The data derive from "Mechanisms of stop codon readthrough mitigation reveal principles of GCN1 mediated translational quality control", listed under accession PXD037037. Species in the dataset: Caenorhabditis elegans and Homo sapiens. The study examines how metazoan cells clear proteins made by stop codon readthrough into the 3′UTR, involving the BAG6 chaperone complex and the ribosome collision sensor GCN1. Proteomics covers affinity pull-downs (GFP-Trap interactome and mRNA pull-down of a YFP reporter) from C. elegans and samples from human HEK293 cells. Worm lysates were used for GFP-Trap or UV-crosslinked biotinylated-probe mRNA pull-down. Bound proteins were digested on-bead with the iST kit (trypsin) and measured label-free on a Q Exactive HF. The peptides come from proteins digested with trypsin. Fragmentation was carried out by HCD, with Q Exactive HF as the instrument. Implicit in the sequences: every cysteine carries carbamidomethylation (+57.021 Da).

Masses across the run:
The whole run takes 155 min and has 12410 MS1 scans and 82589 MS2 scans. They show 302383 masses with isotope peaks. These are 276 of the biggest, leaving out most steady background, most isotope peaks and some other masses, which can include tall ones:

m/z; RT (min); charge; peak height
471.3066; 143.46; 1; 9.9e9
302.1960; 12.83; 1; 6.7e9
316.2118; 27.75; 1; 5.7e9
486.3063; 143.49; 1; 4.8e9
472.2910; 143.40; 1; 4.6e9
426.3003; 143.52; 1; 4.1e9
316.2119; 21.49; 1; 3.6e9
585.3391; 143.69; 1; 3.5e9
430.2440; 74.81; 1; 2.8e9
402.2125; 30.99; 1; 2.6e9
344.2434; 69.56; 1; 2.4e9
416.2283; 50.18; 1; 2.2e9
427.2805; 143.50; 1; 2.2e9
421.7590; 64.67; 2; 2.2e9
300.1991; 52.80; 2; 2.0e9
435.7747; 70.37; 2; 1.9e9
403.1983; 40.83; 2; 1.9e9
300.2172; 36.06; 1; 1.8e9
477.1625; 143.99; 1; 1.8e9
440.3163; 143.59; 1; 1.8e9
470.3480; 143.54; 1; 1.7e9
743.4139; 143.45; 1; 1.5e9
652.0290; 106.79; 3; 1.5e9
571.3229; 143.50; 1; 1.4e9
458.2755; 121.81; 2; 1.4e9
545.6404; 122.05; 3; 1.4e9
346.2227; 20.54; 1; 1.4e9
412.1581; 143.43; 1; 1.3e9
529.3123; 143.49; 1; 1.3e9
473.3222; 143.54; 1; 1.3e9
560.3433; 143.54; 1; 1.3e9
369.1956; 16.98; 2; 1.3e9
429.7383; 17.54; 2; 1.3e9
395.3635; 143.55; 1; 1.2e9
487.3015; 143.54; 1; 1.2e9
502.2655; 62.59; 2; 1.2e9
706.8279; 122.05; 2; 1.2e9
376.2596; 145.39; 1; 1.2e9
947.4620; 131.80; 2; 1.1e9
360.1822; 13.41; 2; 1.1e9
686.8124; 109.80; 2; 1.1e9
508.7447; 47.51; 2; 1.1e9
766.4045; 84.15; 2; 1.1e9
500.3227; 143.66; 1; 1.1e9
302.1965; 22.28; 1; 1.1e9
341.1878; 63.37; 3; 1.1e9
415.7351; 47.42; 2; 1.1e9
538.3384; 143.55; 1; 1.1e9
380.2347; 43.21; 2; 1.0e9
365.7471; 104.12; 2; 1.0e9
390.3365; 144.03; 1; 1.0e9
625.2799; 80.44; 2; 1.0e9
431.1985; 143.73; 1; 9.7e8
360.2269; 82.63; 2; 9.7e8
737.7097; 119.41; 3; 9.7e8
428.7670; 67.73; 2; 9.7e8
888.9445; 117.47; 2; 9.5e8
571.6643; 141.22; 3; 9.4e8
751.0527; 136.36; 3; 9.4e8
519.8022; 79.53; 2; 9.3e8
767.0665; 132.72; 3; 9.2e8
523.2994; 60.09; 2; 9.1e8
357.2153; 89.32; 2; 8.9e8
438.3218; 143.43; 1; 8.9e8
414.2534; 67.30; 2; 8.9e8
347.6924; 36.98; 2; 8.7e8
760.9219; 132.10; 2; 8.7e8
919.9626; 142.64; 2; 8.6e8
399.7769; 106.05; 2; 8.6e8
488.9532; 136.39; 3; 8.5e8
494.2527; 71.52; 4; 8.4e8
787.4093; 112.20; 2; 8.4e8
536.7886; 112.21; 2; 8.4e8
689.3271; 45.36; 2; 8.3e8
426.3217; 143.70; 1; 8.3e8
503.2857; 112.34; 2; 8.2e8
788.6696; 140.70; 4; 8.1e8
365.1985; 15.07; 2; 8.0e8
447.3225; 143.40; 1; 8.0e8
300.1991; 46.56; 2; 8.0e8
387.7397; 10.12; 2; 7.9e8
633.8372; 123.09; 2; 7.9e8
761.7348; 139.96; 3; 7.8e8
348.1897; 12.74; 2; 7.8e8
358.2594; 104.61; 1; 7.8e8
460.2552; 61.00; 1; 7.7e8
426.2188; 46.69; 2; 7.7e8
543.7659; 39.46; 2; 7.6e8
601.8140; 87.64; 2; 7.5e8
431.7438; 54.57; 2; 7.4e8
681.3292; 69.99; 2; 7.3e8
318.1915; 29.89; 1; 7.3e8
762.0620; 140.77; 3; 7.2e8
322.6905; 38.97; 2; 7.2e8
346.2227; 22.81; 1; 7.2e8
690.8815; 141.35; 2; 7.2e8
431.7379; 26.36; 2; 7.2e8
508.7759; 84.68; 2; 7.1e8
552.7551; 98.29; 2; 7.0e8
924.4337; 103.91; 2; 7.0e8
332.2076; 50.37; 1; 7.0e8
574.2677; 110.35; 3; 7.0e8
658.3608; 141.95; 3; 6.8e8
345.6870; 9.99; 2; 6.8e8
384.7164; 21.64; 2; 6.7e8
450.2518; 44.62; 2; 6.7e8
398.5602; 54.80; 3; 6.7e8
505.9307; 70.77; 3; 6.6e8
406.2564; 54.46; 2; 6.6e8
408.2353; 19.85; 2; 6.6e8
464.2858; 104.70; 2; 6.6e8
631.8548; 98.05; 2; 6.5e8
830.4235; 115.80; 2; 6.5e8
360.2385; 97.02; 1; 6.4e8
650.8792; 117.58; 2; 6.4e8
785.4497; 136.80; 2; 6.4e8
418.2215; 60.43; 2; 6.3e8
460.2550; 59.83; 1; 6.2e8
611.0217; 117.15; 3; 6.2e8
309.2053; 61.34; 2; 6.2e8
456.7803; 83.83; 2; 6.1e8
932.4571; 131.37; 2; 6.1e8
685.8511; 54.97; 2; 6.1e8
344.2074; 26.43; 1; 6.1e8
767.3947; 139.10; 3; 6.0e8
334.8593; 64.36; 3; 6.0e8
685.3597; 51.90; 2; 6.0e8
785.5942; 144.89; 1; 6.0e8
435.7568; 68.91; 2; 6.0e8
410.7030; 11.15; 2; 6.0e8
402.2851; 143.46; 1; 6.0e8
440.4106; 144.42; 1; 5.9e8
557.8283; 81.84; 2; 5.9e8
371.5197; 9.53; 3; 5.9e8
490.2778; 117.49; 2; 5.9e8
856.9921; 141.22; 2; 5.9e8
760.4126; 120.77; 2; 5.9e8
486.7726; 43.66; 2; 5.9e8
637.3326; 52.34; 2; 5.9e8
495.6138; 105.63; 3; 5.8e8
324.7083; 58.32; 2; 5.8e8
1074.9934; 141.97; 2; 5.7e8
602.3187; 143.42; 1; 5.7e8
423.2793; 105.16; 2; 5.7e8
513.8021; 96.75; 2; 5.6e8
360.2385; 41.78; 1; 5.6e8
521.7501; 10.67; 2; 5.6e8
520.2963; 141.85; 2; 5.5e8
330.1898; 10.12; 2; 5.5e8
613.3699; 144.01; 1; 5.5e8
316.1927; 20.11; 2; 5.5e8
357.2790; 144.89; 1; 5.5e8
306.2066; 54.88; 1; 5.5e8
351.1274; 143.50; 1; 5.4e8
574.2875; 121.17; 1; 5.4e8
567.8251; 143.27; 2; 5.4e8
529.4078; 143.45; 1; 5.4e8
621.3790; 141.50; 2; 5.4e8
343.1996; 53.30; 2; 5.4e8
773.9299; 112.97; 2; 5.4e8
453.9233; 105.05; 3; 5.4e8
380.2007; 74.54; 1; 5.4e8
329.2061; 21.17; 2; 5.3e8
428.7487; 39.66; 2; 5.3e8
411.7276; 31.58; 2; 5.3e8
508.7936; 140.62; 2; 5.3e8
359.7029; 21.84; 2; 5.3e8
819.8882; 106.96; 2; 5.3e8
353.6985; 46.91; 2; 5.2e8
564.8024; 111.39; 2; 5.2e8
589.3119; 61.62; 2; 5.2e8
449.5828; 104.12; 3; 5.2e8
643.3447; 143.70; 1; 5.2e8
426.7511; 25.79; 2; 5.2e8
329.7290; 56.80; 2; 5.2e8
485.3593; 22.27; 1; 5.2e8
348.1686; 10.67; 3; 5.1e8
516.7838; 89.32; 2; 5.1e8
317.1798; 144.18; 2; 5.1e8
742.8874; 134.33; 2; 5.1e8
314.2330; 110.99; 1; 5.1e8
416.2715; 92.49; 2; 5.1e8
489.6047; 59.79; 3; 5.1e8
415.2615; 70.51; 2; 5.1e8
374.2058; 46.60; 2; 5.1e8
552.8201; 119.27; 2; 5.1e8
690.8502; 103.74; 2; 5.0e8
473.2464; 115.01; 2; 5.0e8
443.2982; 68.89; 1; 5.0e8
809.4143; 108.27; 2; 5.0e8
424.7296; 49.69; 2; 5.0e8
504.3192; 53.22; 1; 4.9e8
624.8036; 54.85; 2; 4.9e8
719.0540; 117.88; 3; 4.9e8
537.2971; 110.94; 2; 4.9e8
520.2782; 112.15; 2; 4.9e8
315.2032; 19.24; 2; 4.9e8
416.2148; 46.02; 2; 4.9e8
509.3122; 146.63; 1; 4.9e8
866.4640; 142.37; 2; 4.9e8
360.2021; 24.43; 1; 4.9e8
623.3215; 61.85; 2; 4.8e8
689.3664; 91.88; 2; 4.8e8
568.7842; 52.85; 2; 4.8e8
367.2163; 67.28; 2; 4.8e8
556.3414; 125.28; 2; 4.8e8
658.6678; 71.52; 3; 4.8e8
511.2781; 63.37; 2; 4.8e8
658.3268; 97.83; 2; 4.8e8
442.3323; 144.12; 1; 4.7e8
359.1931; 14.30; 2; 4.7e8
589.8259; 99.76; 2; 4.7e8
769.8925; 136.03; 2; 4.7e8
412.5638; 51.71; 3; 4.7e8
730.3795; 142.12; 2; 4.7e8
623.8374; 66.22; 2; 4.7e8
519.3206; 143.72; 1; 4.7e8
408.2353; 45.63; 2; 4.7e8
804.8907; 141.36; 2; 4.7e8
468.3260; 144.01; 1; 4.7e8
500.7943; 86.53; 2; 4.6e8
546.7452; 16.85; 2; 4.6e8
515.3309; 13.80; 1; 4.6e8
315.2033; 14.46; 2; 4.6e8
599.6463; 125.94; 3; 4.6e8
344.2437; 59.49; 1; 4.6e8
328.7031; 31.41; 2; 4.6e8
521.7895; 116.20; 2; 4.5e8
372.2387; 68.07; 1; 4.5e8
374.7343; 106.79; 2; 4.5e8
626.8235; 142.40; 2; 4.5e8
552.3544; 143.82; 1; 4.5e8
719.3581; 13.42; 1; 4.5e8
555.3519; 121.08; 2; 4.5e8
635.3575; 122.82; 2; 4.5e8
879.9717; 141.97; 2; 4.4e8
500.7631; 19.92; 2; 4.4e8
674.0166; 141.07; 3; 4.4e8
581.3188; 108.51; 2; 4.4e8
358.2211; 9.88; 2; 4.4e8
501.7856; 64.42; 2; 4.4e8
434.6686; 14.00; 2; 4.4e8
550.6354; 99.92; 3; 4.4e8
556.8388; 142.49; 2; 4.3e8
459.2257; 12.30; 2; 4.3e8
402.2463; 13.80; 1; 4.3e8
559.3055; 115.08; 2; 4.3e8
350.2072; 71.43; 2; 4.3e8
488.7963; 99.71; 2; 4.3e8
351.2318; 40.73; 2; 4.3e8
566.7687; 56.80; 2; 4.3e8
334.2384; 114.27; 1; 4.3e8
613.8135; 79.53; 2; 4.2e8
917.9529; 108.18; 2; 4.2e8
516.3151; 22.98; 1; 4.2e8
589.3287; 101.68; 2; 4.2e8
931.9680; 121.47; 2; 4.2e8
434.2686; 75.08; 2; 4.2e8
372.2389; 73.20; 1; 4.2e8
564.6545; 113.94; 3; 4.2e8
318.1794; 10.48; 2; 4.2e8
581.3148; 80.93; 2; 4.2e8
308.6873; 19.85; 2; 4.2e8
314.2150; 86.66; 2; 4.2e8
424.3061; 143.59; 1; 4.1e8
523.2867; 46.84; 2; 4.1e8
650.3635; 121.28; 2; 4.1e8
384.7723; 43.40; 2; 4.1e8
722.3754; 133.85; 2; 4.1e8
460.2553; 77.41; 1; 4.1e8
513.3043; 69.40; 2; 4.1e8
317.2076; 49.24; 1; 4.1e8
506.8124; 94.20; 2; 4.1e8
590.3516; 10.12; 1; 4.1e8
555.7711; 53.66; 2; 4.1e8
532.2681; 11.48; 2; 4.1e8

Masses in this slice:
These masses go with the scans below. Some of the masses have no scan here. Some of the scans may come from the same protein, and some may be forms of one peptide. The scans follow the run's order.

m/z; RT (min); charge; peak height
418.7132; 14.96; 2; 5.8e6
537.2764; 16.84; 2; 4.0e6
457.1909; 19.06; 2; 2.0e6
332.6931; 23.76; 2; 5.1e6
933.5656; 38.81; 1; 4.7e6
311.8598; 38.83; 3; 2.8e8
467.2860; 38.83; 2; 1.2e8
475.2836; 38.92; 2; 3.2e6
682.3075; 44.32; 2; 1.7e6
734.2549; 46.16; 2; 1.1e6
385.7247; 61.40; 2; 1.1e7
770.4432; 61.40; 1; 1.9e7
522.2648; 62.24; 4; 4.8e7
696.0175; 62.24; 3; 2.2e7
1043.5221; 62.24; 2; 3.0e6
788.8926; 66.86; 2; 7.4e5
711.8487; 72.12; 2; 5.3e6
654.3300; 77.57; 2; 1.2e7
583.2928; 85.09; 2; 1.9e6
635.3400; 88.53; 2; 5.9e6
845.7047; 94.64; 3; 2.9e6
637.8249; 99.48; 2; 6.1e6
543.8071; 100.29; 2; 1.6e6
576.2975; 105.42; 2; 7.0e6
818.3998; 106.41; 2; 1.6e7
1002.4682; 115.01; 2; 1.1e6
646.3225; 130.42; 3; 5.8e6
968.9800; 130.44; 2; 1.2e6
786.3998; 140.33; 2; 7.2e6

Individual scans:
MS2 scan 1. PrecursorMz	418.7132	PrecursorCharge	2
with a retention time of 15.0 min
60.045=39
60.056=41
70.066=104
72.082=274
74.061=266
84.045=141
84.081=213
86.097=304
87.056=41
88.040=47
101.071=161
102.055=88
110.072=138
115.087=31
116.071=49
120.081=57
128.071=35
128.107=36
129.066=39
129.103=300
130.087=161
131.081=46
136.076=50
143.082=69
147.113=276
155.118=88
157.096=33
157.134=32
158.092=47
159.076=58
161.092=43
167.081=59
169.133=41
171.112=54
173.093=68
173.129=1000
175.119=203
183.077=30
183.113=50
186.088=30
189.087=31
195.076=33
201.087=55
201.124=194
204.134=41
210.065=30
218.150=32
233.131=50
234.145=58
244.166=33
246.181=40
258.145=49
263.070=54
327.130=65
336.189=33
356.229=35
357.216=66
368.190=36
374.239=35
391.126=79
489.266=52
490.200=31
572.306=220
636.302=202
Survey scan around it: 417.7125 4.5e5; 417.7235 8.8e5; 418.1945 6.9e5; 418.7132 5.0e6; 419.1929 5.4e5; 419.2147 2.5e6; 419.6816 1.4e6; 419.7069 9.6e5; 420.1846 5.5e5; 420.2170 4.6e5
Annotated peaks: 147.11 [y1 +K], 246.18 [y2 +V], 374.24 [y3 +Q], 489.27 [y4 +D], 636.30 [y5 +M[Oxidation]], 368.19 [y6++ +V], 201.12 [b2 +TV], 129.10 [y1-H2O], 130.09 [y1-NH3], 356.23 [y3-H2O], 357.22 [y3-NH3], 572.31 [y5-CH4SO], 336.19 [y6-CH4SO++], 183.11 [b2-H2O], 74.06 [a1], 173.13 [a2], 263.07 [int(M[Oxidation]D)], 391.13 [int(M[Oxidation]DQ)], 490.20 [int(VM[Oxidation]DQ)], 72.08 [immonium V], 84.05 [immonium Q-NH3], 84.08 [immonium K-NH3], 88.04 [immonium D], 101.07 [immonium Q]
ID: TVM[Oxidation]DQVK
Probability correct: 0.99
Protein: EGF-like domain-containing protein (gldi-2, Q7JP80)

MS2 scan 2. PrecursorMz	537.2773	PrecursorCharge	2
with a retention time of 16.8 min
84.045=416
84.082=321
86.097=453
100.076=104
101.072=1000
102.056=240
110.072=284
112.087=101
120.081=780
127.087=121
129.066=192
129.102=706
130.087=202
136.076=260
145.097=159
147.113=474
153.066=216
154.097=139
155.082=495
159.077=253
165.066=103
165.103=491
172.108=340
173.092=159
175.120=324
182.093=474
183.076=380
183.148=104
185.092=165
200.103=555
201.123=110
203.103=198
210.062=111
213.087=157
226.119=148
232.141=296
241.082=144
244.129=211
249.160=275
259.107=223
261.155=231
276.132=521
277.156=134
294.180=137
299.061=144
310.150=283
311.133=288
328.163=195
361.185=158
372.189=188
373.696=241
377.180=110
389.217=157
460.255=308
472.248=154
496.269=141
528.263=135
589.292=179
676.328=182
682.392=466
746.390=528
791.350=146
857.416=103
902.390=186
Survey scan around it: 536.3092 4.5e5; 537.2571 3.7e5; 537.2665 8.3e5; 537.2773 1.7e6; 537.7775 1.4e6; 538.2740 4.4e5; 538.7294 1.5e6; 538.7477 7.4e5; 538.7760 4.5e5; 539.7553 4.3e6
Annotated peaks: 147.11 [y1 +K], 261.16 [y2 +N], 389.22 [y3 +Q], 746.39 [y6 +PLM[Oxidation]], 373.70 [y6++], 200.10 [b2 +QA], 328.16 [b3 +Q], 129.10 [y1-H2O], 130.09 [y1-NH3], 244.13 [y2-NH3], 372.19 [y3-NH3], 682.39 [y6-CH4SO], 857.42 [y7-NH3], 182.09 [b2-H2O], 183.08 [b2-NH3], 310.15 [b3-H2O], 311.13 [b3-NH3], 101.07 [a1], 172.11 [a2], 528.26 [precursor-H2O++], 84.05 [immonium Q-NH3], 84.08 [immonium K-NH3], 86.10 [immonium L/I]
ID: QAQPLM[Oxidation]QNK
Probability correct: 0.99
Protein: EGF-like domain-containing protein (gldi-2, Q7JP80)

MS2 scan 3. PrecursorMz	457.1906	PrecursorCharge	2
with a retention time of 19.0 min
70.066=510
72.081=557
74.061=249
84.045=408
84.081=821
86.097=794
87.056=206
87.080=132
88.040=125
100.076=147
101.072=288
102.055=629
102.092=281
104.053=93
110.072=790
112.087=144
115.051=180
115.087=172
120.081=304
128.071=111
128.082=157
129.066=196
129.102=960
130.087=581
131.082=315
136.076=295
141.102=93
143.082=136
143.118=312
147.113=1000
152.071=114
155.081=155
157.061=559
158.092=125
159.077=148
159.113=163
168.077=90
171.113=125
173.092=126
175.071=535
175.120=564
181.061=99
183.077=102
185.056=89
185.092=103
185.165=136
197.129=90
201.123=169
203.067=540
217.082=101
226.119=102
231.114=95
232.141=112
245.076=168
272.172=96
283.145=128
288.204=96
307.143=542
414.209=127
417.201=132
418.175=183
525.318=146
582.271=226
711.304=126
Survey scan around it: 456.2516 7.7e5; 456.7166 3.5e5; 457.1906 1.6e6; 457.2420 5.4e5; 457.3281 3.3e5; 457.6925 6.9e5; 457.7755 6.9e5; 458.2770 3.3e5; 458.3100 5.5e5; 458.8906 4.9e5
Annotated peaks: 147.11 [y1 +K], 307.14 [y2 +C], 582.27 [y4 +FQ], 203.07 [b2 +SD], 129.10 [y1-H2O], 130.09 [y1-NH3], 418.18 [y3-NH3], 185.06 [b2-H2O], 175.07 [a2], 84.05 [immonium E-H2O], 84.08 [immonium K-NH3], 88.04 [immonium D], 101.07 [immonium Q], 102.06 [immonium E], 120.08 [immonium F]
ID: SDEFQCK
Probability correct: 0.95
Protein: EGF-like domain-containing protein (gldi-2, Q7JP80)

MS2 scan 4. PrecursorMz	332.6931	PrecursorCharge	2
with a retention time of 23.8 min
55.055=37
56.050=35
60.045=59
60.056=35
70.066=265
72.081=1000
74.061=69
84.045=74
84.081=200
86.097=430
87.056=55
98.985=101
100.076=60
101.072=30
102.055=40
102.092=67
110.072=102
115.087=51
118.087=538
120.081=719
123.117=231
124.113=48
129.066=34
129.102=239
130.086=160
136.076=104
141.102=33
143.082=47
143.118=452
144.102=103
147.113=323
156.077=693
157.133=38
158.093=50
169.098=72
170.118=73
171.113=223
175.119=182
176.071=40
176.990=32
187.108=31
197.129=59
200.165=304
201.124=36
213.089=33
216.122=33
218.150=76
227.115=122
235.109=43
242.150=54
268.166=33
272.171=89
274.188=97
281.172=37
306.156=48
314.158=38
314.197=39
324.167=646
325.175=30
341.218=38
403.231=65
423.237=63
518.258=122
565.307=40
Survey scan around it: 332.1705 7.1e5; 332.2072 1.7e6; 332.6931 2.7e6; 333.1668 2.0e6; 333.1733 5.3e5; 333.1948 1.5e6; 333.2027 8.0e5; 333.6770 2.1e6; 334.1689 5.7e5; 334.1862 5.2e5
Annotated peaks: 156.08 [y1 +H], 227.12 [y2 +A], 324.17 [y3 +P], 423.24 [y4 +V], 565.31 [y6 +AA], 171.11 [b2 +VA], 242.15 [b3 +A], 341.22 [b4 +V], 306.16 [y3-H2O], 143.12 [a2], 268.17 [int(AVP)], 70.07 [immonium P], 72.08 [immonium V], 110.07 [immonium H]
ID: VAAVPAH
Probability correct: 0.98
Protein: Large ribosomal subunit protein eL8 (rpl-7A, Q966C6)

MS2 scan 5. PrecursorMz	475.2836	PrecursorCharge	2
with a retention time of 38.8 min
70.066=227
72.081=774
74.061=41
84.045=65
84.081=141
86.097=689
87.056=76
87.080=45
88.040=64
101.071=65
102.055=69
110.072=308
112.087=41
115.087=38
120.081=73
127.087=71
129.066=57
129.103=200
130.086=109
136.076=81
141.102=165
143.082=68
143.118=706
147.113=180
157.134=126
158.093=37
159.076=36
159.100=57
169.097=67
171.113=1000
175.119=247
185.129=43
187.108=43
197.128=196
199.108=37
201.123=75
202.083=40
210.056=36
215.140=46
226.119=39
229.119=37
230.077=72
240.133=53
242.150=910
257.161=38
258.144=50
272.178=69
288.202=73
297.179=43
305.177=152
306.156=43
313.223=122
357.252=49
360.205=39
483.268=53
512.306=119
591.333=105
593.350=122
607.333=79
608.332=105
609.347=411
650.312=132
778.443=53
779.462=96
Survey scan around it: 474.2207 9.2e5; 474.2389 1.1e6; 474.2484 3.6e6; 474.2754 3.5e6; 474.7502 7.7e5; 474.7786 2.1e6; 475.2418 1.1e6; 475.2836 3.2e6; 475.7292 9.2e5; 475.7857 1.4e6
Annotated peaks: 175.12 [y1 +R], 288.20 [y2 +I], 609.35 [y5 +P[Oxidation]AH], 305.18 [y5++], 171.11 [b2 +VA], 242.15 [b3 +A], 158.09 [y1-NH3], 143.12 [a2], 115.09 [int(AA-CO)], 143.08 [int(AA)], 70.07 [immonium P], 72.08 [immonium V], 86.10 [immonium L/I], 110.07 [immonium H], 112.09 [immonium R-NH3]
ID: VAAVP[Oxidation]AHIR
Probability correct: 0.35
Could also be: VAAVPAH[Oxidation]IR, probability 0.10; something unlisted, probability 0.55
The fragments leave the site open.
Protein: Large ribosomal subunit protein eL8 (rpl-7A, Q966C6), if the peptide is right

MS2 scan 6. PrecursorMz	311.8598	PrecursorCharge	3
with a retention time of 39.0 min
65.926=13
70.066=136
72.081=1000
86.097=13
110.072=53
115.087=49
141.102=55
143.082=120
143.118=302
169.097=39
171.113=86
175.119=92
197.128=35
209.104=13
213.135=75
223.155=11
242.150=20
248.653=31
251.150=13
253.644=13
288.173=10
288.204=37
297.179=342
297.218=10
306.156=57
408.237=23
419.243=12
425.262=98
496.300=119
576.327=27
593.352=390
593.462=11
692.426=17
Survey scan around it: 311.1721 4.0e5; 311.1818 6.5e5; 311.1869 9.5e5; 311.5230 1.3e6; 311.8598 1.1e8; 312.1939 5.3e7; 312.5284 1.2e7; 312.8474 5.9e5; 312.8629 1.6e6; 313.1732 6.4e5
Relative to scan 4, this peptide measures about 269.19 Da heavier. The peaks in common include scan 4's b2 and b3. Moved by the same mass: that scan's y1 to 425.26 (y3 here), y2 to 496.30 (y4 here), y3 to 593.35 (y5 here), y4 to 692.43 (y6 here).
Annotated peaks: 175.12 [y1 +R], 288.20 [y2 +I], 425.26 [y3 +H], 213.14 [y3++], 496.30 [y4 +A], 248.65 [y4++], 593.35 [y5 +P], 297.18 [y5++], 692.43 [y6 +V], 171.11 [b2 +VA], 242.15 [b3 +A], 408.24 [y3-NH3], 576.33 [y5-NH3], 143.12 [a2], 115.09 [int(AA-CO)], 141.10 [int(PA-CO)], 143.08 [int(AA)], 169.10 [int(PA)], 197.13 [int(VP)], 209.10 [int(AH)], 223.16 [int(HI-CO)], 251.15 [int(HI)], 306.16 [int(PAH)], 419.24 [int(PAHI)], 70.07 [immonium P], 72.08 [immonium V], 86.10 [immonium L/I], 110.07 [immonium H]
ID: VAAVPAHIR
Probability correct: 0.99
Protein: Large ribosomal subunit protein eL8 (rpl-7A, Q966C6)

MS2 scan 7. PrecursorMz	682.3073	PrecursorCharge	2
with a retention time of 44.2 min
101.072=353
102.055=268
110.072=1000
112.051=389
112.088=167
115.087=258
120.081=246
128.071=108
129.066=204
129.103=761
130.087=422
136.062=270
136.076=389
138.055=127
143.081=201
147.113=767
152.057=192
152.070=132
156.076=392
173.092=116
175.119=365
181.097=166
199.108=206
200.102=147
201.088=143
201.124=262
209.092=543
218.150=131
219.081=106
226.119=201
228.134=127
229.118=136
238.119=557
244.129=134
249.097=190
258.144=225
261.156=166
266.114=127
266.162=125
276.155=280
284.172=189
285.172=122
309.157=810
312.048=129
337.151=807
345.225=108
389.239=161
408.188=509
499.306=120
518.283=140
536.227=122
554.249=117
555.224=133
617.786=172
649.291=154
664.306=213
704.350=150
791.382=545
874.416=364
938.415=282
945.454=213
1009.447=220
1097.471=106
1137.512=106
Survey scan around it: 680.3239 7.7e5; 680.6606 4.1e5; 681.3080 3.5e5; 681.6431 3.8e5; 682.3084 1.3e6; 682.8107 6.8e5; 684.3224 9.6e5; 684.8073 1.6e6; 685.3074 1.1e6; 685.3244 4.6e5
Annotated peaks: 147.11 [y1 +K], 276.16 [y2 +E], 389.24 [y3 +L], 518.28 [y4 +E], 704.35 [y6 +AD], 791.38 [y7 +S], 938.42 [y8 +M[Oxidation]], 1009.45 [y9 +A], 1137.51 [y11 +GA], 617.79 [y12++ +P], 129.10 [y1-H2O], 130.09 [y1-NH3], 258.14 [y2-H2O], 874.42 [y8-CH4SO], 945.45 [y9-CH4SO], 209.09 [b2-H2O], 266.11 [b3-H2O], 337.15 [b4-H2O], 408.19 [b5-H2O], 555.22 [b6-H2O], 102.06 [a1], 199.11 [a2], 200.10 [int(GAA)], 226.12 [int(PGA)]
ID: EPGAAM[Oxidation]SADELEK
Probability correct: 0.99
Protein: mRNA-decapping enzyme 1 (dcap-1, Q9N363)

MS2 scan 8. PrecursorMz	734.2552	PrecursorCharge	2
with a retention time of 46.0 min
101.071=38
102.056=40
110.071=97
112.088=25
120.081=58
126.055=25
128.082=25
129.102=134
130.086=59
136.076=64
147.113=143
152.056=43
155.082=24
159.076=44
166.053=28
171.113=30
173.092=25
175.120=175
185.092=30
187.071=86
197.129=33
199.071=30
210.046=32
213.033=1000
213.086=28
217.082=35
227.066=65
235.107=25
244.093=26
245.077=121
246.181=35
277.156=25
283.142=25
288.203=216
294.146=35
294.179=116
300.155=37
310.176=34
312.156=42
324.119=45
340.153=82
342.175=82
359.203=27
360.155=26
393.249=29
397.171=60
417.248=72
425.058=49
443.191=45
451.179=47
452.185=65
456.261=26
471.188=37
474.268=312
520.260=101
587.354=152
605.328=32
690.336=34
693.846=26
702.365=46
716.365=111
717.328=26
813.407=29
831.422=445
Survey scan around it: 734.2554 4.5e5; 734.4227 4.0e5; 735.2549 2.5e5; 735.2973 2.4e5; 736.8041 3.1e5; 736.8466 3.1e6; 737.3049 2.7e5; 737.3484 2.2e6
Annotated peaks: no assignments
ID: unknown

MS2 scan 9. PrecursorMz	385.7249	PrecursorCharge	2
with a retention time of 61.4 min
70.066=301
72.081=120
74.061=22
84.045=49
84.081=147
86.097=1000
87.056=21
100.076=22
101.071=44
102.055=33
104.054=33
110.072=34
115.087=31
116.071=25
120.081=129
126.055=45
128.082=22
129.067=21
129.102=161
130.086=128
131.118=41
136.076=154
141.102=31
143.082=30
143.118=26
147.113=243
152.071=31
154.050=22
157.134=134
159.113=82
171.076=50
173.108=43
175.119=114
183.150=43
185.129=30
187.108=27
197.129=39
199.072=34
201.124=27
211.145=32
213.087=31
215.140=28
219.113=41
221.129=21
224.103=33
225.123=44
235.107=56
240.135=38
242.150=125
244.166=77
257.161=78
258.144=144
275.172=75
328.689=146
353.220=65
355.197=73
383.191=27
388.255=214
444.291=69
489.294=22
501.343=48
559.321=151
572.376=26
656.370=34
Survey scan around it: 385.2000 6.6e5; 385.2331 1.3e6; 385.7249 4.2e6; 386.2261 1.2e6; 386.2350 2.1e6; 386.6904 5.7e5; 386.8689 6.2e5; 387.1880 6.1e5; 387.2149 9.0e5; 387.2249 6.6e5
Annotated peaks: 147.11 [y1 +K], 275.17 [y2 +Q], 388.26 [y3 +L], 501.34 [y4 +I], 572.38 [y5 +A], 199.07 [b2 +[Gln->pyro-Glu]-QS], 383.19 [b4 +AI], 129.10 [y1-H2O], 130.09 [y1-NH3], 257.16 [y2-H2O], 258.14 [y2-NH3], 84.05 [a1], 171.08 [a2], 355.20 [a4], 84.08 [immonium K-NH3], 86.10 [immonium L/I], 101.07 [immonium Q]
ID: [Gln->pyro-Glu]-QSAILQK
Probability correct: 0.99
Protein: Large ribosomal subunit protein eL8 (rpl-7A, Q966C6)

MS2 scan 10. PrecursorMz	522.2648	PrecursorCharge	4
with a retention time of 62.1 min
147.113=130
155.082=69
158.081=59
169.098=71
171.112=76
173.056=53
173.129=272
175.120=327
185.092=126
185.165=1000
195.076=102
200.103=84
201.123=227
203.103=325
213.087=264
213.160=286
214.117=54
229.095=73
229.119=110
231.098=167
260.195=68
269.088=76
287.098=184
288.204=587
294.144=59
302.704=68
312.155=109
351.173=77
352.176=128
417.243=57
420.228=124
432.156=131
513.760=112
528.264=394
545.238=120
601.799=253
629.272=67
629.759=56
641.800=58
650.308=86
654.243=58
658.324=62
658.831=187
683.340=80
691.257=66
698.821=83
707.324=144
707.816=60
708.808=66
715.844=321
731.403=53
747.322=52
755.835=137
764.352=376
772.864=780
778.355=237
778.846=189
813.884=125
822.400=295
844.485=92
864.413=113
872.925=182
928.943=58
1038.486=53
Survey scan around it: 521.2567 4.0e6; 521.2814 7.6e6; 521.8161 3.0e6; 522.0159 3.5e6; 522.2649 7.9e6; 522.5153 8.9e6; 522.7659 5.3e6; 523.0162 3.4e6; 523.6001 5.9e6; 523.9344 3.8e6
Annotated peaks: 175.12 [y1 +R], 288.20 [y2 +I], 417.24 [y3 +E], 683.34 [y5 +HE], 420.23 [y6++ +R], 528.26 [y8++ +SE], 601.80 [y9++ +F], 715.84 [y11++ +NN], 772.86 [y12++ +N], 822.40 [y13++ +V], 872.93 [y14++ +T], 658.32 [y16+++ +VE], 213.16 [b2 +LV], 1038.49 [y8-NH3], 650.31 [y10-NH3++], 707.32 [y11-NH3++], 764.35 [y12-NH3++], 813.88 [y13-NH3++], 864.41 [y14-NH3++], 928.94 [y15-NH3++], 185.17 [a2], 173.13 [int(TV-CO)], 201.12 [int(TV)], 203.10 [int(ET-CO)], 213.09 [int(ET-H2O)], 214.12 [int(VN)], 229.10 [int(NN)], 229.12 [int(VE)], 231.10 [int(ET)]
ID: LVETVNNNFSERHEEIR
Probability correct: 0.99
Protein: Large ribosomal subunit protein eL8 (rpl-7A, Q966C6)

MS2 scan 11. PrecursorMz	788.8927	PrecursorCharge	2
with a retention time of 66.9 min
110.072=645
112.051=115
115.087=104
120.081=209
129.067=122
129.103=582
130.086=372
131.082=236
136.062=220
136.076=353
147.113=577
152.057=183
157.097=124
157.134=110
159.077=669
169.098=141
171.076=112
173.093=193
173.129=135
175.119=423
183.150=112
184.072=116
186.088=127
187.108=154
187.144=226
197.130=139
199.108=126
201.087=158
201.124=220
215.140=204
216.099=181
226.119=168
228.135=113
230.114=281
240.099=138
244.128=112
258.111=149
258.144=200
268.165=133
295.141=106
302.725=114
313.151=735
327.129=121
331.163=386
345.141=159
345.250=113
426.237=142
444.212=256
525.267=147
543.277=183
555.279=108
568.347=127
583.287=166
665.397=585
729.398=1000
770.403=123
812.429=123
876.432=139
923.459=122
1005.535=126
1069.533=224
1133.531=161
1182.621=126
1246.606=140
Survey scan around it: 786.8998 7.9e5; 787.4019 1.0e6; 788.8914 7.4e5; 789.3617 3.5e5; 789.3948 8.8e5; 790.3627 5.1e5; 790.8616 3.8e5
Annotated peaks: 147.11 [y1 +K], 729.40 [y6], 876.43 [y7 +M[Oxidation]], 1133.53 [y9 +EQ], 159.08 [b2 +SA], 230.11 [b3 +A], 331.16 [b4 +T], 129.10 [y1-H2O], 130.09 [y1-NH3], 258.14 [y2-NH3], 568.35 [y5-CH4SO], 665.40 [y6-CH4SO], 812.43 [y7-CH4SO], 1069.53 [y9-CH4SO], 1182.62 [y10-CH4SO], 313.15 [b4-H2O], 426.24 [b5-H2O], 555.28 [b6-H2O], 131.08 [a2], 226.12 [int(AAT-H2O)], 244.13 [int(AAT)], 583.29 [int(PPM[Oxidation]LQ)]
ID: SAATIEQM[Oxidation]PPM[Oxidation]LQK
Probability correct: 0.99
Protein: mRNA-decapping enzyme 1 (dcap-1, Q9N363)

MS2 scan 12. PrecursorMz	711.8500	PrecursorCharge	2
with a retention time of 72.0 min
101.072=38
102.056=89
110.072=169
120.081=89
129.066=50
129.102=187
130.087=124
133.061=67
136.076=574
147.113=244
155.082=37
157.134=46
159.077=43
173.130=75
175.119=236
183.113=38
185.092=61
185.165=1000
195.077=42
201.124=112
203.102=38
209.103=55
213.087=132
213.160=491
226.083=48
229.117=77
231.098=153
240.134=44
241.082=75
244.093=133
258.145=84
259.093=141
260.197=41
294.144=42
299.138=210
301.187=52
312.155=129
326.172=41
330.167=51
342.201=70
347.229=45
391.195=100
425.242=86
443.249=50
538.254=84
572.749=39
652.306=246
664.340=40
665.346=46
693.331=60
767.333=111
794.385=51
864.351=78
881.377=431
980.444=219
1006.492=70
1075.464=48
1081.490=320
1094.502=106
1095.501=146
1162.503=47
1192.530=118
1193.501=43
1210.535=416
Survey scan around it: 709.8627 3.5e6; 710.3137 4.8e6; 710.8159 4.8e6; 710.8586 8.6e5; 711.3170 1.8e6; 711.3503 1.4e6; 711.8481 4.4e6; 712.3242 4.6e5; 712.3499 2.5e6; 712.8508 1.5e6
Annotated peaks: 175.12 [y1 +R], 391.20 [y3 +SE], 652.31 [y5 +NF], 767.33 [y6 +N[Deamidated]], 881.38 [y7 +N], 980.44 [y8 +V], 1081.49 [y9 +T], 1210.54 [y10 +E], 213.16 [b2 +LV], 342.20 [b3 +E], 443.25 [b4 +T], 864.35 [y7-NH3], 1192.53 [y10-H2O], 1193.50 [y10-NH3], 425.24 [b4-H2O], 185.17 [a2], 173.13 [int(TV-CO)], 183.11 [int(TV-H2O)], 201.12 [int(TV)], 203.10 [int(ET-CO)], 213.09 [int(ET-H2O)], 229.12 [int(VE)], 231.10 [int(ET)], 312.16 [int(VET-H2O)], 330.17 [int(VET)], 102.06 [immonium E], 120.08 [immonium F]
ID: LVETVNN[Deamidated]NFSER
Probability correct: 0.95
Protein: Large ribosomal subunit protein eL8 (rpl-7A, Q966C6)

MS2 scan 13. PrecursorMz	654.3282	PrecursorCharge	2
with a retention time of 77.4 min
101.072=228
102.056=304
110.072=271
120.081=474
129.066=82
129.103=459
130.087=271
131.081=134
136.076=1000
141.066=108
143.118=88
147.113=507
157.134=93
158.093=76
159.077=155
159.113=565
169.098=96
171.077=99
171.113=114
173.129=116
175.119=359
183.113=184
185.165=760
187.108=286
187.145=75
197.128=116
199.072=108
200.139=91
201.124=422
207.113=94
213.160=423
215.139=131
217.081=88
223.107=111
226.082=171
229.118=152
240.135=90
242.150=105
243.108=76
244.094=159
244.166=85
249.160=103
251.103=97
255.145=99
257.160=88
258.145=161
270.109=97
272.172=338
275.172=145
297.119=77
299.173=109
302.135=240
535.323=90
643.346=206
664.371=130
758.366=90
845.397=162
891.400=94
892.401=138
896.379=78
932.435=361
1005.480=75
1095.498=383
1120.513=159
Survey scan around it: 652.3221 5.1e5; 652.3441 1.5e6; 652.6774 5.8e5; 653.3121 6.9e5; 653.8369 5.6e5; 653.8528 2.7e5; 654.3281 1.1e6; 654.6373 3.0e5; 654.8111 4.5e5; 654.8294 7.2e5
Annotated peaks: 175.12 [y1 +R], 272.17 [y2 +P], 643.35 [y5 +LEE], 758.37 [y6 +D], 845.40 [y7 +S], 932.44 [y8 +S], 1095.50 [y9 +Y], 213.16 [b2 +VL], 158.09 [y1-NH3], 255.15 [y2-NH3], 185.17 [a2], 102.06 [immonium E], 136.08 [immonium Y]
ID: VLYSSDLEEPR
Probability correct: 0.99
Protein: EGF-like domain-containing protein (gldi-2, Q7JP80)

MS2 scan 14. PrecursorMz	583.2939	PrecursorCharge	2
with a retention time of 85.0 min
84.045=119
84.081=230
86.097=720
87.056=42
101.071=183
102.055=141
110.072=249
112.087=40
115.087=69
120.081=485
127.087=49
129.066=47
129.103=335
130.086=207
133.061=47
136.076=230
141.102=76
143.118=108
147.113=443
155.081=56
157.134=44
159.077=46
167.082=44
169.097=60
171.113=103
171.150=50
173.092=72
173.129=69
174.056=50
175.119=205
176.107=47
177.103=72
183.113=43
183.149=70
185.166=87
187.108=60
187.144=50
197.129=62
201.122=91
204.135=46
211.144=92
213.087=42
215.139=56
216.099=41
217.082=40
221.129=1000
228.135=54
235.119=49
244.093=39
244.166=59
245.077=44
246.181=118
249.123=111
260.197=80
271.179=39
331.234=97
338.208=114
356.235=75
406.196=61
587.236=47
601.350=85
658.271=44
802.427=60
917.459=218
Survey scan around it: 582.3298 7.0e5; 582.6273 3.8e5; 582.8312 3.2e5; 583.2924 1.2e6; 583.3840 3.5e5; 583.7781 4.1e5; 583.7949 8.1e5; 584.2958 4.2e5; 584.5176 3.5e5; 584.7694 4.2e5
Annotated peaks: 147.11 [y1 +K], 260.20 [y2 +L], 331.23 [y3 +A], 802.43 [y7], 917.46 [y8 +D], 249.12 [b2 +TF], 129.10 [y1-H2O], 130.09 [y1-NH3], 221.13 [a2], 216.10 [int(EN-CO)], 217.08 [int(DE-CO)], 228.14 [int(NL)], 244.09 [int(EN)], 245.08 [int(DE)], 84.05 [immonium E-H2O], 84.08 [immonium K-NH3], 86.10 [immonium L/I], 87.06 [immonium N], 102.06 [immonium E], 120.08 [immonium F]
ID: TFDDENLALK
Probability correct: 0.98
Protein: Peptidyl-prolyl cis-trans isomerase 8 (cyn-8, P52016)

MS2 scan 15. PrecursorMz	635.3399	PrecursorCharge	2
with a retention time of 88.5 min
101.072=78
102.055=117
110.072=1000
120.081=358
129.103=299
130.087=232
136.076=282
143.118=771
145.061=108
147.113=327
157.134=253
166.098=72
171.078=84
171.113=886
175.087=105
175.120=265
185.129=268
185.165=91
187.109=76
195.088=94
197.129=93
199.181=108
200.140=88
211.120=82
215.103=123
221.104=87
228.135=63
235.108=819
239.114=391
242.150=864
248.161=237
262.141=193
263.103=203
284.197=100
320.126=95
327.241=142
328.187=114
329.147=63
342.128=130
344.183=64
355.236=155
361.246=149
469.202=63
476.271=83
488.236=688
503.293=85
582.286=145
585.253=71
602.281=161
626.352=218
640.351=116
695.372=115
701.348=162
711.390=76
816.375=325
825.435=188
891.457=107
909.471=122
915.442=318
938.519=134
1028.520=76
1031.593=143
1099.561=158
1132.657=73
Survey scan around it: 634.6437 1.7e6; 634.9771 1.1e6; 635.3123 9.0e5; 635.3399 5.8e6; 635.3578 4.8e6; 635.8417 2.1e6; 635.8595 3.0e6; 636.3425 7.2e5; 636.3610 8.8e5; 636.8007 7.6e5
Annotated peaks: 147.11 [y1 +K], 262.14 [y2 +D], 488.24 [y4 +PE], 602.28 [y5 +N], 701.35 [y6 +V], 816.38 [y7 +D], 915.44 [y8 +V], 1028.52 [y9 +L], 1099.56 [y10 +A], 171.11 [b2 +AV], 242.15 [b3 +A], 355.24 [b4 +L], 129.10 [y1-H2O], 130.09 [y1-NH3], 585.25 [y5-NH3], 143.12 [a2], 327.24 [a4], 284.20 [int(VAL)], 328.19 [int(LVD)], 329.15 [int(DVN)], 342.13 [int(PED)], 102.06 [immonium E]
ID: AVALVDVNPEDK
Probability correct: 0.99
Protein: Large ribosomal subunit protein eL8 (rpl-7A, Q966C6)

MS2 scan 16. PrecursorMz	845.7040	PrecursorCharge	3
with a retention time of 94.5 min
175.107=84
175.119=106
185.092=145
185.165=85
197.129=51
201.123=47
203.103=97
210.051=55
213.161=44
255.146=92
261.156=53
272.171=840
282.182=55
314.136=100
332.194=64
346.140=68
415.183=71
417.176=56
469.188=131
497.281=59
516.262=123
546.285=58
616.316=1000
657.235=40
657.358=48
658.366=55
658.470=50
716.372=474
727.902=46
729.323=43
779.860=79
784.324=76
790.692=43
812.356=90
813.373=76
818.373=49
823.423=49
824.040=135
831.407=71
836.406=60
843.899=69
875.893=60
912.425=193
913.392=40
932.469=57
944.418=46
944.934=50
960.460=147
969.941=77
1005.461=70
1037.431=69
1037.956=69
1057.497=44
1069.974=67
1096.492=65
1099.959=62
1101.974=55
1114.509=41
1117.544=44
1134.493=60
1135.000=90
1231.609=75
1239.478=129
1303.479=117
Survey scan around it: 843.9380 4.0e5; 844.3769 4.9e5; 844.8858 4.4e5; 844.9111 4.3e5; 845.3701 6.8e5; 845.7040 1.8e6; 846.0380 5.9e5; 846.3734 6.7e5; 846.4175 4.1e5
Annotated peaks: 175.12 [y1 +R], 272.17 [y2 +P], 716.37 [y6], 831.41 [y7 +D], 1231.61 [y10 +PFR], 616.32 [y10++], 875.89 [y14++], 944.42 [y15++ +H], 1101.97 [y18++ +EAD], 203.10 [b2 +TT], 784.32 [b7], 1303.48 [b11], 255.15 [y2-NH3], 813.37 [y7-H2O], 1117.54 [y9-NH3], 843.90 [y14-CH4SO++], 912.43 [y15-CH4SO++], 1069.97 [y18-CH4SO++], 185.09 [b2-H2O], 314.14 [b3-H2O], 1239.48 [b11-CH4SO], 175.11 [a2], 824.04 [precursor-CH4SO+++]
ID: TTEEADHQM[Oxidation]EDPFRDPFAEPR as its M+1 isotope
Probability correct: 0.90
Protein: EGF-like domain-containing protein (gldi-2, Q7JP80)

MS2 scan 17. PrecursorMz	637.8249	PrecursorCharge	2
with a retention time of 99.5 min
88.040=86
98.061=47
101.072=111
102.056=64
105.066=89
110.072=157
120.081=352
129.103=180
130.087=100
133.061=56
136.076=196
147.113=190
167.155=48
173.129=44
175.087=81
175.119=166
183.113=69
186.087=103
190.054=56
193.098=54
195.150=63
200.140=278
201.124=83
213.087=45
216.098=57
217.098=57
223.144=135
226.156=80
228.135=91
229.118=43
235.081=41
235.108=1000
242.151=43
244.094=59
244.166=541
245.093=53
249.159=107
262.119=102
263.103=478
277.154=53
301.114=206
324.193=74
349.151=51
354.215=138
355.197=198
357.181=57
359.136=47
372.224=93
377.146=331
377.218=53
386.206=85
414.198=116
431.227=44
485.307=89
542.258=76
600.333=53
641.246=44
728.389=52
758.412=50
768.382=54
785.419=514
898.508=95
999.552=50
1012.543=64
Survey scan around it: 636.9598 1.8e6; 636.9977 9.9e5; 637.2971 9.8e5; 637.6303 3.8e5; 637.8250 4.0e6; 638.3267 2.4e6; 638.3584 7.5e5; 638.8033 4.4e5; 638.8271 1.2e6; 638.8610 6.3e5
Annotated peaks: 147.11 [y1 +K], 244.17 [y2 +P], 372.22 [y3 +Q], 485.31 [y4 +I], 600.33 [y5 +D], 728.39 [y6 +Q], 785.42 [y7 +G], 898.51 [y8 +I], 1012.54 [y9 +N], 263.10 [b2 +N[Deamidated]F], 377.15 [b3 +N], 129.10 [y1-H2O], 130.09 [y1-NH3], 226.16 [y2-H2O], 354.22 [y3-H2O], 355.20 [y3-NH3], 768.38 [y7-NH3], 245.09 [b2-H2O], 359.14 [b3-H2O], 88.04 [a1], 235.11 [a2], 349.15 [a3], 186.09 [int(GQ)], 200.14 [int(NI-CO)], 201.12 [int(DI-CO)], 216.10 [int(QD-CO)], 228.14 [int(NI)], 229.12 [int(DI)], 242.15 [int(IQ)], 244.09 [int(QD)], 262.12 [int(FN)], 301.11 [int(GQD)], 414.20 [int(IGQD)], 101.07 [immonium Q], 120.08 [immonium F]
ID: N[Deamidated]FNIGQDIQPK
Probability correct: 0.98
Protein: Large ribosomal subunit protein eL8 (rpl-7A, Q966C6)

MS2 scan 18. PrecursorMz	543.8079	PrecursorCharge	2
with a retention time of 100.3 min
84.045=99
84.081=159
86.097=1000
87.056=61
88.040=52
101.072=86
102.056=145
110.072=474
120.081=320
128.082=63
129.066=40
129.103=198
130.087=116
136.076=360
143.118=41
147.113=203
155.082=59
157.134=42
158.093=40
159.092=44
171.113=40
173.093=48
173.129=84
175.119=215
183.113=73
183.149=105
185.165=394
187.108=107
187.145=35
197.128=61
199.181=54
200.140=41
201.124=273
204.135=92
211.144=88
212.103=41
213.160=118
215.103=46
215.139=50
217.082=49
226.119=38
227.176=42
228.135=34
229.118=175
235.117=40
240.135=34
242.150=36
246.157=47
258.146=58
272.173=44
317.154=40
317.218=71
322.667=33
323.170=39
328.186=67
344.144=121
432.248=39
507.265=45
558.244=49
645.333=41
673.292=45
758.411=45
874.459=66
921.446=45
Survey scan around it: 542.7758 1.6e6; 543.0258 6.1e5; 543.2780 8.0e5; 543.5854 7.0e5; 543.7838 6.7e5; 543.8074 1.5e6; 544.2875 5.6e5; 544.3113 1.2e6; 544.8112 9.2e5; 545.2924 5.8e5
Annotated peaks: 147.11 [y1 +K], 204.14 [y2 +G], 317.22 [y3 +I], 432.25 [y4 +D], 874.46 [y8], 213.16 [b2 +VI], 328.19 [b3 +D], 129.10 [y1-H2O], 130.09 [y1-NH3], 187.11 [y2-NH3], 185.17 [a2], 344.14 [int(DVE)], 84.05 [immonium E-H2O], 84.08 [immonium K-NH3], 86.10 [immonium L/I], 88.04 [immonium D], 102.06 [immonium E]
ID: VIDVEVDIGK
Probability correct: 0.99
Protein: Intersectin-1 (itsn-1, A0A0K3AS36)

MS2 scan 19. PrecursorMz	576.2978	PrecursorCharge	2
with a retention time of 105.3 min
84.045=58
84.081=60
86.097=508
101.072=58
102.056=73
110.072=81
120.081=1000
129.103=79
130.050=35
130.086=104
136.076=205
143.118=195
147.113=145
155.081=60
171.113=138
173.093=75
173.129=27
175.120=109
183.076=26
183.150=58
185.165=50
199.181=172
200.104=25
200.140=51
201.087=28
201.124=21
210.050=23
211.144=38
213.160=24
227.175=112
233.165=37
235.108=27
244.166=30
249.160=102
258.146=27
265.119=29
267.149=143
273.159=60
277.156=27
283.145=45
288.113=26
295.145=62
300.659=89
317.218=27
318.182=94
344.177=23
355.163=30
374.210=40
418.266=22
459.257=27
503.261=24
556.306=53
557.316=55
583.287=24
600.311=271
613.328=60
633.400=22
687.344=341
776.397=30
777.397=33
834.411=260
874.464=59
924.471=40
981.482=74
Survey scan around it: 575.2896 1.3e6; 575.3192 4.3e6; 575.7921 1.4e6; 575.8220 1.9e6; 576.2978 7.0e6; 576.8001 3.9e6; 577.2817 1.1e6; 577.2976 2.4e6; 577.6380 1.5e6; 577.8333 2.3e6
Annotated peaks: 175.12 [y1 +R], 503.26 [y4 +EQA], 600.31 [y5 +P], 300.66 [y5++], 687.34 [y6 +S], 344.18 [y6++], 834.41 [y7 +F], 981.48 [y8 +F], 171.11 [b2 +GL], 318.18 [b3 +F], 583.29 [y5-NH3], 143.12 [a2], 200.10 [int(QA)], 235.11 [int(FS)], 267.15 [int(FF-CO)], 295.15 [int(FF)], 355.16 [int(PEQ)], 84.05 [immonium E-H2O], 86.10 [immonium L/I], 101.07 [immonium Q], 102.06 [immonium E], 120.08 [immonium F]
ID: GLFFSPEQAR
Probability correct: 0.99
Protein: Chondroitin proteoglycan 1 (cpg-1, Q17802)

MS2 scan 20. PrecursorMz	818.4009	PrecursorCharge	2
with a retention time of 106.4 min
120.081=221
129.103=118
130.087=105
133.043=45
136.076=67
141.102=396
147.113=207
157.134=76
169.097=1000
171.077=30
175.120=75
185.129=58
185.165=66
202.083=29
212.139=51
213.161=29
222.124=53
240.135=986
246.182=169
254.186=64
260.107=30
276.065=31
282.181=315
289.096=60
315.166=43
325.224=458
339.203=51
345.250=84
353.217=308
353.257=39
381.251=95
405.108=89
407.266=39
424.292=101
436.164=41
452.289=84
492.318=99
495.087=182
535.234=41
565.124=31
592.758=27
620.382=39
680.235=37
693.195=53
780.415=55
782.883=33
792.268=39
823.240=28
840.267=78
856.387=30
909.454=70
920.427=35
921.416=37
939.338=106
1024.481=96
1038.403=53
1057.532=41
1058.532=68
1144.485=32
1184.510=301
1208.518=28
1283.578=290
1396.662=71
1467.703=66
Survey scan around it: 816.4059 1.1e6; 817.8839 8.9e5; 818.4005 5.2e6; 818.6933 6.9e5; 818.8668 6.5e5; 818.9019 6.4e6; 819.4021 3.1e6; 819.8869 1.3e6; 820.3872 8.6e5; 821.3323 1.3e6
Annotated peaks: 147.11 [y1 +K], 246.18 [y2 +V], 345.25 [y3 +V], 492.32 [y4 +F], 620.38 [y5 +Q], 780.42 [y6 +C], 909.45 [y7 +E], 1024.48 [y8 +D], 1184.51 [y9 +C], 592.76 [y9++], 1283.58 [y10 +V], 1396.66 [y11 +I], 1467.70 [y12 +A], 782.88 [y13++ +P], 169.10 [b2 +AP], 240.14 [b3 +A], 353.22 [b4 +I], 452.29 [b5 +V], 856.39 [b8 +CDE], 1144.49 [b10 +CQ], 129.10 [y1-H2O], 130.09 [y1-NH3], 222.12 [b3-H2O], 141.10 [a2], 212.14 [a3], 325.22 [a4], 424.29 [a5], 157.13 [int(AI-CO)], 185.13 [int(AI)], 185.17 [int(IV-CO)], 213.16 [int(IV)], 260.11 [int(VC)], 276.07 [int(CD)], 282.18 [int(PAI)], 289.10 [int(CQ)], 381.25 [int(PAIV)], 405.11 [int(CDE)], 436.16 [int(CQF)], 535.23 [int(CQFV)], 120.08 [immonium F], 133.04 [immonium C(cam)]
ID: APAIVCDECQFVVK
Probability correct: 0.99
Protein: Saposin B-type domain-containing protein (spp-10, Q18276)

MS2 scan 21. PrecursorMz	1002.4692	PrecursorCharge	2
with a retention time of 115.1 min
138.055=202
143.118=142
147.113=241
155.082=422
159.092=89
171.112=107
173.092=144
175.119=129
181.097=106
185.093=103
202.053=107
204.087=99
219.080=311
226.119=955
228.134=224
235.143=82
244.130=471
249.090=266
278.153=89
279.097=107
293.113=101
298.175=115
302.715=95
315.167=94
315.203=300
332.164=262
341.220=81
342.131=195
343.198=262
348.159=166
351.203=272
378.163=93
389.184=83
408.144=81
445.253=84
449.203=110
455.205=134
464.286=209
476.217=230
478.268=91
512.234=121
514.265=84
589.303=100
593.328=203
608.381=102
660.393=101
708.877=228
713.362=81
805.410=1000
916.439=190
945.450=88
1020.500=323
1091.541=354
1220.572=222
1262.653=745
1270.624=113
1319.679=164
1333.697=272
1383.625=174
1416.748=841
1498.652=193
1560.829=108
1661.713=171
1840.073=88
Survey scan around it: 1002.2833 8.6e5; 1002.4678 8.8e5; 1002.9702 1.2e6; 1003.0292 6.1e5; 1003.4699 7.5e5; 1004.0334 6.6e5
Annotated peaks: 147.11 [y1 +K], 351.20 [y3 +GF], 464.29 [y4 +L], 593.33 [y5 +E], 805.41 [y7 +PD], 1020.50 [y9 +SQ], 1091.54 [y10 +A], 1220.57 [y11 +E], 1383.63 [y12 +Y], 1498.65 [y13 +D], 1661.71 [y14 +Y], 173.09 [b2 +AT], 244.13 [b3 +A], 343.20 [b4 +V], 155.08 [b2-H2O], 226.12 [b3-H2O], 315.20 [a4], 143.12 [int(AV-CO)], 171.11 [int(AV)], 279.10 [int(YD)], 293.11 [int(YE)], 342.13 [int(PDE)], 378.16 [int(VYD)], 449.20 [int(AVYD)], 512.23 [int(PDELG)]
ID: ATAVYDYEASQPDELGFK
Probability correct: 0.99
Protein: Intersectin-1 (itsn-1, A0A0K3AS36)

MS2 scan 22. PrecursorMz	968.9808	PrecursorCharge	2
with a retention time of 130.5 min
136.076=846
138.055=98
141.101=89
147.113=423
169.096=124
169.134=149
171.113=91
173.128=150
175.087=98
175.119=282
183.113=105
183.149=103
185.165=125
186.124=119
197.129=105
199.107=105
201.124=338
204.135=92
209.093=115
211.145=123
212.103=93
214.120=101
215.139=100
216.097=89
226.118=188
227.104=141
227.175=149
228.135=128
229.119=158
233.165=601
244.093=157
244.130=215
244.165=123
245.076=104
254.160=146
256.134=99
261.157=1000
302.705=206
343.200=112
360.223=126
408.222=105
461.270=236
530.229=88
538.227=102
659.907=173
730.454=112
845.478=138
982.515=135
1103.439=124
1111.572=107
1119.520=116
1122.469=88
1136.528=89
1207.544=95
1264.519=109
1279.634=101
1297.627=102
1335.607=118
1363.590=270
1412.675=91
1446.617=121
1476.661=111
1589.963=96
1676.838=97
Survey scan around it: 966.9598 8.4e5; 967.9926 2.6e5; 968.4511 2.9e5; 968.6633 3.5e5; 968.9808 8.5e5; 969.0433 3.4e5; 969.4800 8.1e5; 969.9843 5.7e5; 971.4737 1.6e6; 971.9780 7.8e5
Annotated peaks: 147.11 [y1 +K], 360.22 [y3 +VN], 461.27 [y4 +T], 730.45 [y7 +GVI], 845.48 [y8 +D], 982.52 [y9 +H], 1111.57 [y10 +E], 1412.68 [y12 +DW], 261.16 [b2 +LF], 1264.52 [b10], 1363.59 [b11 +V], 1476.66 [b12 +I], 244.13 [y2-NH3], 343.20 [y3-NH3], 1279.63 [y11-H2O], 233.17 [a2], 173.13 [int(TV-CO)], 183.11 [int(TV-H2O)], 197.13 [int(IT-H2O)], 201.12 [int(TV)], 215.14 [int(IT)], 136.08 [immonium Y]
ID: LFYTDWEHDGVITVNK
Probability correct: 0.99
Protein: EGF-like domain-containing protein (gldi-2, Q7JP80)

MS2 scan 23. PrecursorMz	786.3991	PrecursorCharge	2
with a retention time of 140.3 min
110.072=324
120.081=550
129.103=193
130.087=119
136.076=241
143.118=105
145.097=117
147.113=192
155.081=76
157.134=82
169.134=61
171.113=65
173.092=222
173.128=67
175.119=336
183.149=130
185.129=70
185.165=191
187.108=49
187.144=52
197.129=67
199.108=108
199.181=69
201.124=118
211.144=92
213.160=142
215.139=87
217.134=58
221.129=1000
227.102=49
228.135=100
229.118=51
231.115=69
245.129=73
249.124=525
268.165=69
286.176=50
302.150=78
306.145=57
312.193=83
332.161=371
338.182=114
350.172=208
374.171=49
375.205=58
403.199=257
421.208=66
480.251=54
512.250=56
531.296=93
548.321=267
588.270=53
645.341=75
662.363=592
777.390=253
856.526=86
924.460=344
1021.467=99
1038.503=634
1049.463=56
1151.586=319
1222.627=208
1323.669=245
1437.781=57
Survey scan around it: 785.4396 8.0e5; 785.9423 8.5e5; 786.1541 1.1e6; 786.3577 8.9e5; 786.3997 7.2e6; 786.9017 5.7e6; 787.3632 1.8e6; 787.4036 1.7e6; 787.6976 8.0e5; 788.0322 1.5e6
Annotated peaks: 175.12 [y1 +R], 338.18 [y2 +Y], 548.32 [y4 +PI], 662.36 [y5 +N], 777.39 [y6 +D], 924.46 [y7 +F], 1038.50 [y8 +N], 1151.59 [y9 +L], 1222.63 [y10 +A], 1323.67 [y11 +T], 249.12 [b2 +TF], 350.17 [b3 +T], 421.21 [b4 +A], 531.30 [y4-NH3], 645.34 [y5-NH3], 1021.47 [y8-NH3], 231.12 [b2-H2O], 332.16 [b3-H2O], 403.20 [b4-H2O], 221.13 [a2], 145.10 [int(TA-CO)], 155.08 [int(TA-H2O)], 157.13 [int(AL-CO)], 173.09 [int(TA)], 183.15 [int(PI-CO)], 185.13 [int(AL)], 211.14 [int(PI)], 228.14 [int(LN)], 268.17 [int(TAL-H2O)], 286.18 [int(TAL)], 375.21 [int(LNF)], 120.08 [immonium F], 136.08 [immonium Y]
ID: TFTALNFDNPIYR
Probability correct: 0.99
Protein: EGF-like domain-containing protein (gldi-2, Q7JP80)

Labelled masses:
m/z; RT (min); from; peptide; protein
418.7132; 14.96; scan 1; TVM[Oxidation]DQVK; gldi-2
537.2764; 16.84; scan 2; QAQPLM[Oxidation]QNK; gldi-2
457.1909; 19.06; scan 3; SDEFQCK; gldi-2
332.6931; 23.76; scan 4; VAAVPAH; rpl-7A
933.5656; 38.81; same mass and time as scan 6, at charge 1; VAAVPAHIR; rpl-7A
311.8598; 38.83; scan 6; VAAVPAHIR; rpl-7A
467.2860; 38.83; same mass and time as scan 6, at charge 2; VAAVPAHIR; rpl-7A
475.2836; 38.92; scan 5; VAAVP[Oxidation]AHIR (only a guess); rpl-7A, if the peptide is right
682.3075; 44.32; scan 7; EPGAAM[Oxidation]SADELEK; dcap-1
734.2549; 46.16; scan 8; no label; -
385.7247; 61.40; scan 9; [Gln->pyro-Glu]-QSAILQK; rpl-7A
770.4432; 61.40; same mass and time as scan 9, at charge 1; [Gln->pyro-Glu]-QSAILQK; rpl-7A
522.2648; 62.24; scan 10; LVETVNNNFSERHEEIR; rpl-7A
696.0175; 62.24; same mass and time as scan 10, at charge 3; LVETVNNNFSERHEEIR; rpl-7A
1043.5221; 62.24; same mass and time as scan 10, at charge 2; LVETVNNNFSERHEEIR; rpl-7A
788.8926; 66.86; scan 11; SAATIEQM[Oxidation]PPM[Oxidation]LQK; dcap-1
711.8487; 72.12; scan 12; LVETVNN[Deamidated]NFSER; rpl-7A
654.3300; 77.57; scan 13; VLYSSDLEEPR; gldi-2
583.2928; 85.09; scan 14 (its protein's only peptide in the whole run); TFDDENLALK; cyn-8 (rests on one peptide)
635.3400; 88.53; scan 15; AVALVDVNPEDK; rpl-7A
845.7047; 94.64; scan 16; TTEEADHQM[Oxidation]EDPFRDPFAEPR as its M+1 isotope; gldi-2
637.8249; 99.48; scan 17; N[Deamidated]FNIGQDIQPK; rpl-7A
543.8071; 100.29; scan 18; VIDVEVDIGK; itsn-1
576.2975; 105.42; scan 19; GLFFSPEQAR; cpg-1
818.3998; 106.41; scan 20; APAIVCDECQFVVK; spp-10
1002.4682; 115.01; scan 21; ATAVYDYEASQPDELGFK; itsn-1
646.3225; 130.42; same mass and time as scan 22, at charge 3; LFYTDWEHDGVITVNK; gldi-2
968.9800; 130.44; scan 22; LFYTDWEHDGVITVNK; gldi-2
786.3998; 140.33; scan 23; TFTALNFDNPIYR; gldi-2

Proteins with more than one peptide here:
- Scans 1, 2, 3, 13, 16, 22 and 23: 7 peptides of EGF-like domain-containing protein (gldi-2, Q7JP80). These scans cover residues 112-118, 607-617, 716-731, 739-745, 756-764, 851-863 and 865-885 of its 911 residues.
- Scans 4, 6, 9, 10, 12, 15 and 17: 7 peptides of Large ribosomal subunit protein eL8 (rpl-7A, Q966C6). These scans cover residues 11-19, 39-49, 67-73, 202-213 and 219-235 of its 265 residues. Scan 5 may belong here too.
- Scans 7 and 11: 2 peptides of mRNA-decapping enzyme 1 (dcap-1, Q9N363). These scans cover residues 195-208 and 213-225 of its 332 residues.
- Scans 18 and 21: 2 peptides of Intersectin-1 (itsn-1, A0A0K3AS36). These scans cover residues 430-439 and 1032-1049 of its 1087 residues.